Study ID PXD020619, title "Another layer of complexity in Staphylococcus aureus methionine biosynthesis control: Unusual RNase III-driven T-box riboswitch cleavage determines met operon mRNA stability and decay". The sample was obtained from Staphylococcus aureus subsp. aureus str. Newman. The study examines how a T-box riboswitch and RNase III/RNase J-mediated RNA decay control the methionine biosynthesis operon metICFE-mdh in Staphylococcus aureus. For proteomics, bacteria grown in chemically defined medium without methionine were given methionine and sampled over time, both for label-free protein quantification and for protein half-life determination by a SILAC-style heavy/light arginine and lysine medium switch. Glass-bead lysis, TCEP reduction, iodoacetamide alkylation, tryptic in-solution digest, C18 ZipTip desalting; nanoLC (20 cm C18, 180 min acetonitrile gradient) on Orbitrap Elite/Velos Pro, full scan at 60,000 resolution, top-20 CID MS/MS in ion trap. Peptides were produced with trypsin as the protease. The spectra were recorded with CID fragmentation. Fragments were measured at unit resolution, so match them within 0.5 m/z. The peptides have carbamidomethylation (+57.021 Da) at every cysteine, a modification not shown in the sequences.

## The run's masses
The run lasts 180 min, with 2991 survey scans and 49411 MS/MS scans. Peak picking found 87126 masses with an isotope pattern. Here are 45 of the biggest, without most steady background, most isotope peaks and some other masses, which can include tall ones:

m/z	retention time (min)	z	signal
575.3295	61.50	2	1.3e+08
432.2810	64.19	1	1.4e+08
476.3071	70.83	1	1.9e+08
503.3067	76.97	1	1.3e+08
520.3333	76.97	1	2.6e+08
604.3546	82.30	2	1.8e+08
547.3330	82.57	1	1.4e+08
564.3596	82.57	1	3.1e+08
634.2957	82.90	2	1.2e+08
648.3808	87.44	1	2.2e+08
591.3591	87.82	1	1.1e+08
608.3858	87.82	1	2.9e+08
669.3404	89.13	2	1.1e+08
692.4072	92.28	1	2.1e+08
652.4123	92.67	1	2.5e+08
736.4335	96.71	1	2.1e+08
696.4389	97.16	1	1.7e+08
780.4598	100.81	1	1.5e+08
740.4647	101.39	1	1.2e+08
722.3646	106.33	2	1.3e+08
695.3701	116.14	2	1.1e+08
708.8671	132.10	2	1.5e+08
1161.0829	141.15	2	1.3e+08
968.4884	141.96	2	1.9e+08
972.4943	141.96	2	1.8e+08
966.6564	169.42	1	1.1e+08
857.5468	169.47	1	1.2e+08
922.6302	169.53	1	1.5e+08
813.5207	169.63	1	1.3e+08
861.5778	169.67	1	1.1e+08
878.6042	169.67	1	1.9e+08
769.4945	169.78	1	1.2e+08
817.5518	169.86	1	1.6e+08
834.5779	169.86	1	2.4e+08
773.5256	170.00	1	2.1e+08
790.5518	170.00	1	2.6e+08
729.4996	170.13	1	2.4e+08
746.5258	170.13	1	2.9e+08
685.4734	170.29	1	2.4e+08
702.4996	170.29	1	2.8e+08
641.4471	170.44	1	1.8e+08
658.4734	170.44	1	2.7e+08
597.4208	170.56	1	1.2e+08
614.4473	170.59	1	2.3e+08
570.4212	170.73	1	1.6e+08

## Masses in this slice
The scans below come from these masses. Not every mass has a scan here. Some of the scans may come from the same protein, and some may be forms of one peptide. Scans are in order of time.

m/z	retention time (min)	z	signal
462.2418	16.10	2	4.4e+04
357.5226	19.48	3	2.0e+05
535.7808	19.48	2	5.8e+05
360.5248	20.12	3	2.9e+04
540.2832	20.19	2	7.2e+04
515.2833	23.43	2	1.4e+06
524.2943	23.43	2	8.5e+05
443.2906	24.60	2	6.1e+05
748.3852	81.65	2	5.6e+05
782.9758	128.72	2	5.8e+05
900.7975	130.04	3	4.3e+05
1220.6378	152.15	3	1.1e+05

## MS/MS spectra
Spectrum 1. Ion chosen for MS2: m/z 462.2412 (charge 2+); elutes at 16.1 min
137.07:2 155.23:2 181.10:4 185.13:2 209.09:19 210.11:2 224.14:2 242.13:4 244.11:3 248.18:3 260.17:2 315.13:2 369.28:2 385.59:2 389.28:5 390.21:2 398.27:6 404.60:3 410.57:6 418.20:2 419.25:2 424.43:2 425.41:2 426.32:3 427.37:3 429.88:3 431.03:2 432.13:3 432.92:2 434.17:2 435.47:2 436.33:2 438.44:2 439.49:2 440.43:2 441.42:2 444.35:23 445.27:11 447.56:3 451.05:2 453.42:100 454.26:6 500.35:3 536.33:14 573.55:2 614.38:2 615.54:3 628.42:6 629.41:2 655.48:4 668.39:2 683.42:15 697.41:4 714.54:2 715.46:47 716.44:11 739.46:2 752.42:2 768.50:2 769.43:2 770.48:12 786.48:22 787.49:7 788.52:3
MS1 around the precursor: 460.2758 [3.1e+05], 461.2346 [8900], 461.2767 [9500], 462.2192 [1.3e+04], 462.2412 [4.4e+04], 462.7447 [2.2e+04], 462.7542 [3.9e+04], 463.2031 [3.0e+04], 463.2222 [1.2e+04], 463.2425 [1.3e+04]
Annotation: 185.13 [y1]; 500.35 [y4]; 628.42 [y5]; 715.46 [y6]; 786.48 [y7]; 209.09 [b2]; 739.46 [b7]; 697.41 [y6-18]; 769.43 [y7-17]; 181.10 [a2]; 453.42 [prec-18^2]; 629.41 [y5 isotope]; 716.44 [y6 isotope]; 787.49 [y7 isotope]
Call: HASQMIAR(+10)
Estimated confidence: 99%
Protein: Sucrose-6-phosphate hydrolase (scrB, A0A0H3K9M9)

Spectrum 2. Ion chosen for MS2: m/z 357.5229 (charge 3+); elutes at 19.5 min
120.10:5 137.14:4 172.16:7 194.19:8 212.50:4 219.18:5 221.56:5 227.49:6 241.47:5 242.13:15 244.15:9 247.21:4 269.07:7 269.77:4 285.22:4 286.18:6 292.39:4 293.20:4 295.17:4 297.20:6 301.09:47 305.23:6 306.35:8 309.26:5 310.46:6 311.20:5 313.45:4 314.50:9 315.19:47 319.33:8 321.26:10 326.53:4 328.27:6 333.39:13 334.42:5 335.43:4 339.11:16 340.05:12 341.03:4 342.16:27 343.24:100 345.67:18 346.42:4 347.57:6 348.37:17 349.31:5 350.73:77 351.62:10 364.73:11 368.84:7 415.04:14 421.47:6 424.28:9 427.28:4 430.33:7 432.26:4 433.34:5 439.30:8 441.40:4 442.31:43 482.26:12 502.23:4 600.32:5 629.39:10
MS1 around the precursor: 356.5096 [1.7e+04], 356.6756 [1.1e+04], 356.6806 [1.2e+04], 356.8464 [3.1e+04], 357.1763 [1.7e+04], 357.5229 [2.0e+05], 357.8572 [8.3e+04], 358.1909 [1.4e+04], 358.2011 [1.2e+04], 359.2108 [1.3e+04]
Annotation: 343.24 [y3]; 442.31 [y4]; 295.17 [y5^2]; 439.30 [y7^2]; 194.19 [b2]; 482.26 [b4]; 629.39 [b5]; 315.19 [b5^2]; 364.73 [b6^2]; 424.28 [y4-18]; 305.23 [b3-17]; 306.35 [b5-18^2]; 120.10 [F immonium]
Call: GK(+8)QCFVTGR(+10)
Estimated confidence: 95%
Protein: Large ribosomal subunit protein bL28 (rpmB, A6QGC4)

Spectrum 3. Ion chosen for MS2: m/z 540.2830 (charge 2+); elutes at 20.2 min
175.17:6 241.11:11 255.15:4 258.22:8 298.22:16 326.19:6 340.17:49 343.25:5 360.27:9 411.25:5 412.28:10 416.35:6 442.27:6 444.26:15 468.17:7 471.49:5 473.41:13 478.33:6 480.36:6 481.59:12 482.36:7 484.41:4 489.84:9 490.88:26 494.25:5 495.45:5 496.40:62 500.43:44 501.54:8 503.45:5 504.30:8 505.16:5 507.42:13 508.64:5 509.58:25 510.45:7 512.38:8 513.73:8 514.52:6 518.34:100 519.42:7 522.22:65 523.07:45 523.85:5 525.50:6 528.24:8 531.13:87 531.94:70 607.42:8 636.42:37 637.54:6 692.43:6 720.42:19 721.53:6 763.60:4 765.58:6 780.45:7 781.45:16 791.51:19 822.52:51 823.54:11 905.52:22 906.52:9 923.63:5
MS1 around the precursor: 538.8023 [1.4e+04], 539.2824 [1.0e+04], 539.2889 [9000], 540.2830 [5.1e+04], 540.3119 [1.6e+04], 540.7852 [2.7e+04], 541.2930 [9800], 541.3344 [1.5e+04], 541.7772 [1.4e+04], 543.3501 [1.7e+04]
Annotation: 175.17 [y1]; 360.27 [y3]; 473.41 [y4]; 636.42 [y5]; 765.58 [y6]; 822.52 [y7]; 489.84 [y8^2]; 258.22 [b2]; 444.26 [b4]; 607.42 [b5]; 720.42 [b6]; 791.51 [b7]; 905.52 [b8]; 343.25 [y3-17]; 241.11 [b2-17]; 298.22 [b3-17]; 692.43 [a6]; 531.13 [prec-18^2]; 637.54 [y5 isotope]; 721.53 [b6 isotope]; 823.54 [y7 isotope]; 906.52 [b8 isotope]
Call: TRGEYLANR
Estimated confidence: 99%
Protein: Bifunctional protein PyrR (pyrR, A6QG99)

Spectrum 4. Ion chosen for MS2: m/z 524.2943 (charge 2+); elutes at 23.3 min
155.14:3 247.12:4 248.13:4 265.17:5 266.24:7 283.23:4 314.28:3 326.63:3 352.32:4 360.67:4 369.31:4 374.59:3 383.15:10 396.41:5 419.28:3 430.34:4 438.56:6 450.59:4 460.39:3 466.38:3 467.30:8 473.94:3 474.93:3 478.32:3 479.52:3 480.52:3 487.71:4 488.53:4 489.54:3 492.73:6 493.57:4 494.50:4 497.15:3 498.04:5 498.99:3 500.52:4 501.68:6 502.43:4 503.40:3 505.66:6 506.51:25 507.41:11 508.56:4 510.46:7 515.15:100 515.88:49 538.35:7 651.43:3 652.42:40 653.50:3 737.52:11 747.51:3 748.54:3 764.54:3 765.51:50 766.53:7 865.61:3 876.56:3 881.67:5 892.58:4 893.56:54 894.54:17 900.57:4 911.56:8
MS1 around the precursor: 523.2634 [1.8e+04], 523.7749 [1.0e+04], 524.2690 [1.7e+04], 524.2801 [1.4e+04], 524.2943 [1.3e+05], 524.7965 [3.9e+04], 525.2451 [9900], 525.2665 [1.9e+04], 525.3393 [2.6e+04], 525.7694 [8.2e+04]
Annotation: 155.14 [y1]; 283.23 [y2]; 396.41 [y3]; 467.30 [b3]; 538.35 [b4]; 652.42 [b5]; 765.51 [b6]; 383.15 [b6^2]; 893.56 [b7]; 266.24 [y2-17]; 747.51 [b6-18]; 876.56 [b7-17]; 737.52 [a6]; 865.61 [a7]; 515.15 [prec-18^2]; 653.50 [b5 isotope]; 766.53 [b6 isotope]; 894.54 [b7 isotope]
Call: R(+10)WNANLQK(+8)
Estimated confidence: 99%
Protein: Large ribosomal subunit protein bL28 (rpmB, A6QGC4)

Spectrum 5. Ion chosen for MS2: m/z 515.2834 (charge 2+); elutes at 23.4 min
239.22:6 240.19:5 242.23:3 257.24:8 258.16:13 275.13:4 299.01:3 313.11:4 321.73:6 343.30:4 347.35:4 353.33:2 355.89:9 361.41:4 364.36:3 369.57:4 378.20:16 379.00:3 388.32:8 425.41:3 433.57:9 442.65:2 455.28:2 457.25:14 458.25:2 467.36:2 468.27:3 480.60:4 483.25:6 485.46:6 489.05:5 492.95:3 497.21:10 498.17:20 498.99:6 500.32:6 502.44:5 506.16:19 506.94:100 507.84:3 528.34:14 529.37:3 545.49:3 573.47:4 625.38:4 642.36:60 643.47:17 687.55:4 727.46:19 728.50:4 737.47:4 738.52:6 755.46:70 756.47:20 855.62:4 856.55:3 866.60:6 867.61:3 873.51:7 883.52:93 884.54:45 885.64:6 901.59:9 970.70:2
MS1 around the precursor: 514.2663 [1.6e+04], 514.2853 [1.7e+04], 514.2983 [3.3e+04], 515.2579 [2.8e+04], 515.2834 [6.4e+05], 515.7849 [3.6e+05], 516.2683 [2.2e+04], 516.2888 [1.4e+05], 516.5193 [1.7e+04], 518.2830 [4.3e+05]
Annotation: 275.13 [y2]; 388.32 [y3]; 502.44 [y4]; 573.47 [y5]; 873.51 [y7]; 343.30 [b2]; 457.25 [b3]; 528.34 [b4]; 642.36 [b5]; 755.46 [b6]; 378.20 [b6^2]; 883.52 [b7]; 257.24 [y2-18]; 258.16 [y2-17]; 625.38 [b5-17]; 737.47 [b6-18]; 738.52 [b6-17]; 500.32 [a4]; 727.46 [a6]; 506.16 [prec-18^2]; 458.25 [b3 isotope]; 529.37 [b4 isotope]; 643.47 [b5 isotope]; 756.47 [b6 isotope]; 884.54 [b7 isotope]
Call: RWNANLQK
Estimated confidence: 99%
Protein: Large ribosomal subunit protein bL28 (rpmB, A6QGC4)

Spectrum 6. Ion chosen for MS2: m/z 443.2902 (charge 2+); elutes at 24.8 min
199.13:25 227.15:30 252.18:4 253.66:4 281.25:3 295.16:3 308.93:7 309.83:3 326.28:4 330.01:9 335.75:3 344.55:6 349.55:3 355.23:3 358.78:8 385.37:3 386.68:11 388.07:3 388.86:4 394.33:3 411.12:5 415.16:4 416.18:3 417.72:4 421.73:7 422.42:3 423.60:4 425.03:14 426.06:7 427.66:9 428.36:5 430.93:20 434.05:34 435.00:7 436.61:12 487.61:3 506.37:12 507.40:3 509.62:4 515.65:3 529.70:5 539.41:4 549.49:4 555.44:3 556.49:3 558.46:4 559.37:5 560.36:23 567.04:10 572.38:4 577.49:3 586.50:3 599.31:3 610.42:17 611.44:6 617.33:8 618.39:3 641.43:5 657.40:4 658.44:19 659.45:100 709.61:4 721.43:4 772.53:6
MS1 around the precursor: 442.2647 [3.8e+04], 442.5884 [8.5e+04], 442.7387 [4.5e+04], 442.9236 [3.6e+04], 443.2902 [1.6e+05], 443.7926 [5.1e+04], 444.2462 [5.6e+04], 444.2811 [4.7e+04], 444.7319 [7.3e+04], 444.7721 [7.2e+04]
Annotation: 252.18 [y2]; 560.36 [y5]; 659.45 [y6]; 772.53 [y7]; 386.68 [y7^2]; 227.15 [b2]; 326.28 [b3]; 641.43 [y6-18]; 199.13 [a2]; 434.05 [prec-18^2]
Call: ILVDGK(+8)PK(+8)
Estimated confidence: 98%
Protein: Large ribosomal subunit protein bL28 (rpmB, A6QGC4)

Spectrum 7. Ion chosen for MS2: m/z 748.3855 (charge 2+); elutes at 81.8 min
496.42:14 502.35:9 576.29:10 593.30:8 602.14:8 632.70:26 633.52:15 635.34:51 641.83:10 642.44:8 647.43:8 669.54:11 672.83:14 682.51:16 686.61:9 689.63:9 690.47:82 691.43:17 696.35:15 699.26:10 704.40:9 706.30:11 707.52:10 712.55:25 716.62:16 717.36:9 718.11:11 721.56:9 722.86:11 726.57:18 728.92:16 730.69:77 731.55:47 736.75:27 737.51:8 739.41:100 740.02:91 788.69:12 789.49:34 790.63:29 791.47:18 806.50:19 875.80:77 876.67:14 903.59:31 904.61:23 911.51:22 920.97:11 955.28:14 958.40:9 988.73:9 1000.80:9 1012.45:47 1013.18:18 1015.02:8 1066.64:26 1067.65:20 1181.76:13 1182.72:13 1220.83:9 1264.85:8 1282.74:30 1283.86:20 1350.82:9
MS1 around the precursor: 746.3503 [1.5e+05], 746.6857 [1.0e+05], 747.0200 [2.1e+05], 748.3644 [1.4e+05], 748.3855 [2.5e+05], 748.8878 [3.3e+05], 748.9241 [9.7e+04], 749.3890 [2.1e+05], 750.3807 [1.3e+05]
Annotation: 502.35 [y4]; 690.47 [y6]; 789.49 [y7]; 903.59 [y8]; 1066.64 [y9]; 1181.76 [y10]; 1282.74 [y11]; 593.30 [b5]; 806.50 [b7]; 1220.83 [b11]; 576.29 [b5-17]; 739.41 [prec-18^2]; 691.43 [y6 isotope]; 1067.65 [y9 isotope]; 1283.86 [y11 isotope]
Call: VNTDYNVSTLIEK
Estimated confidence: 99%
Protein: Type VII secretion system accessory factor EsaA (esaA, P0C049)

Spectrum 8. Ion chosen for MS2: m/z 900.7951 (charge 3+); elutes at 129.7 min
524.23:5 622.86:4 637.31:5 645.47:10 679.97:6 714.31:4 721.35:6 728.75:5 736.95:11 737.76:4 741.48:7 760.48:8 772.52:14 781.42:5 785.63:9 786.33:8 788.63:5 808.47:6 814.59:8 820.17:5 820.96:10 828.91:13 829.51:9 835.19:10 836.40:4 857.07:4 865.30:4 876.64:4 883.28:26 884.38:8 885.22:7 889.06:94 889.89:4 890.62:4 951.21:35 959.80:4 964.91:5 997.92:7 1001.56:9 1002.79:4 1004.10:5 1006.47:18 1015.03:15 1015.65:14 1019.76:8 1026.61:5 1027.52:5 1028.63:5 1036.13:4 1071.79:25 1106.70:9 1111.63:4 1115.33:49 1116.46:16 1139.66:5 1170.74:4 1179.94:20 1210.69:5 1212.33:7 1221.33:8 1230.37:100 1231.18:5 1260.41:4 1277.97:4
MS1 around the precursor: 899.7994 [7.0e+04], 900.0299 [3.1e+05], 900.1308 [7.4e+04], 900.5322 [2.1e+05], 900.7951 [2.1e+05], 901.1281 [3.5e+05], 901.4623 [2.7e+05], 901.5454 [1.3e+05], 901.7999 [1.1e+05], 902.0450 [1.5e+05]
Annotation: 645.47 [y6]; 760.48 [y7]; 1001.56 [y9]; 679.97 [y12^2]; 736.95 [y13^2]; 828.91 [y15^2]; 951.21 [y17^2]; 1015.03 [y18^2]; 1071.79 [y19^2]; 1115.33 [y20^2]; 1179.94 [y21^2]; 1230.37 [y22^2]; 1027.52 [b9-17]; 1139.66 [b10-18]; 1210.69 [b11-18]; 1019.76 [b18-18^2]; 772.52 [y14^2 or a7]
Call: QLTESLQDELANNKDLQDALNSIK
Estimated confidence: 99%
Protein: Type VII secretion system accessory factor EsaA (esaA, P0C049)

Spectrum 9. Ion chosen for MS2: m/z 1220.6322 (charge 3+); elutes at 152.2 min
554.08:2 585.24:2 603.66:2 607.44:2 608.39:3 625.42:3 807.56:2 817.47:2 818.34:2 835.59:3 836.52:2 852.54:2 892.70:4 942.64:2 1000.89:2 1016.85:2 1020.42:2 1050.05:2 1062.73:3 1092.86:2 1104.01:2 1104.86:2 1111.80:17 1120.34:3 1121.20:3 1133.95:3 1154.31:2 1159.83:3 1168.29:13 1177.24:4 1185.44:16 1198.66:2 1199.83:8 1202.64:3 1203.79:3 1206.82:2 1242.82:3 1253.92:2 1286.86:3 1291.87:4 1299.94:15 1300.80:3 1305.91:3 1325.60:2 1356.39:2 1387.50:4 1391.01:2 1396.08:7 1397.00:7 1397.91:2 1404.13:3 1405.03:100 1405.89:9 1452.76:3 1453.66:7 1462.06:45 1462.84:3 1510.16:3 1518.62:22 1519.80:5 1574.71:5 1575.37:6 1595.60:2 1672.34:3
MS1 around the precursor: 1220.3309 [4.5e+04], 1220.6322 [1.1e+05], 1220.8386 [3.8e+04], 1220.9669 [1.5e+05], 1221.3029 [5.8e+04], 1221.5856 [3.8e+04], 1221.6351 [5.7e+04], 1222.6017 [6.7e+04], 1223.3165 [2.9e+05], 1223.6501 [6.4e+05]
Annotation: 892.70 [y8]; 1206.82 [y11]; 1305.91 [y12]; 1111.80 [y20^2]; 1185.44 [y21^2]; 1242.82 [y22^2]; 1299.94 [y23^2]; 1356.39 [y24^2]; 1405.03 [y25^2]; 1462.06 [y26^2]; 1518.62 [y27^2]; 625.42 [b5]; 1062.73 [b9]; 1291.87 [b11]; 608.39 [b5-17]; 835.59 [b7-17]; 836.52 [b7-17 isotope]
Call: FSNYLLNPINDFPELFTDTLVNSISANK(+8)DITK(+8)
Estimated confidence: 90%
Protein: Type VII secretion system accessory factor EsaA (esaA, P0C049)

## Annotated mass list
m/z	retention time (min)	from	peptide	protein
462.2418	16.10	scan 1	HASQMIAR(+10)	scrB
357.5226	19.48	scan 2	GK(+8)QCFVTGR(+10)	rpmB
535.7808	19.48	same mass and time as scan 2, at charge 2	GK(+8)QCFVTGR(+10)	rpmB
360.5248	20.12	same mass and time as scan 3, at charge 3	TRGEYLANR	pyrR
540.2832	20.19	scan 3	TRGEYLANR	pyrR
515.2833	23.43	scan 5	RWNANLQK	rpmB
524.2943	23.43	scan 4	R(+10)WNANLQK(+8)	rpmB
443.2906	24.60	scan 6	ILVDGK(+8)PK(+8)	rpmB
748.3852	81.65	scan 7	VNTDYNVSTLIEK	esaA
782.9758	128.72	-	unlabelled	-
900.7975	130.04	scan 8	QLTESLQDELANNKDLQDALNSIK	esaA
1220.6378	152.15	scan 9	FSNYLLNPINDFPELFTDTLVNSISANK(+8)DITK(+8)	esaA

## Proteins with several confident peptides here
- Scans 2, 4, 5 and 6: 3 peptides of Large ribosomal subunit protein bL28 (rpmB, A6QGC4). These scans cover residues 2-10, 28-35 and 38-45 of its 62 residues.
- Scans 7, 8 and 9: 3 peptides of Type VII secretion system accessory factor EsaA (esaA, P0C049). These scans cover residues 193-224, 243-255 and 344-367 of its 1009 residues.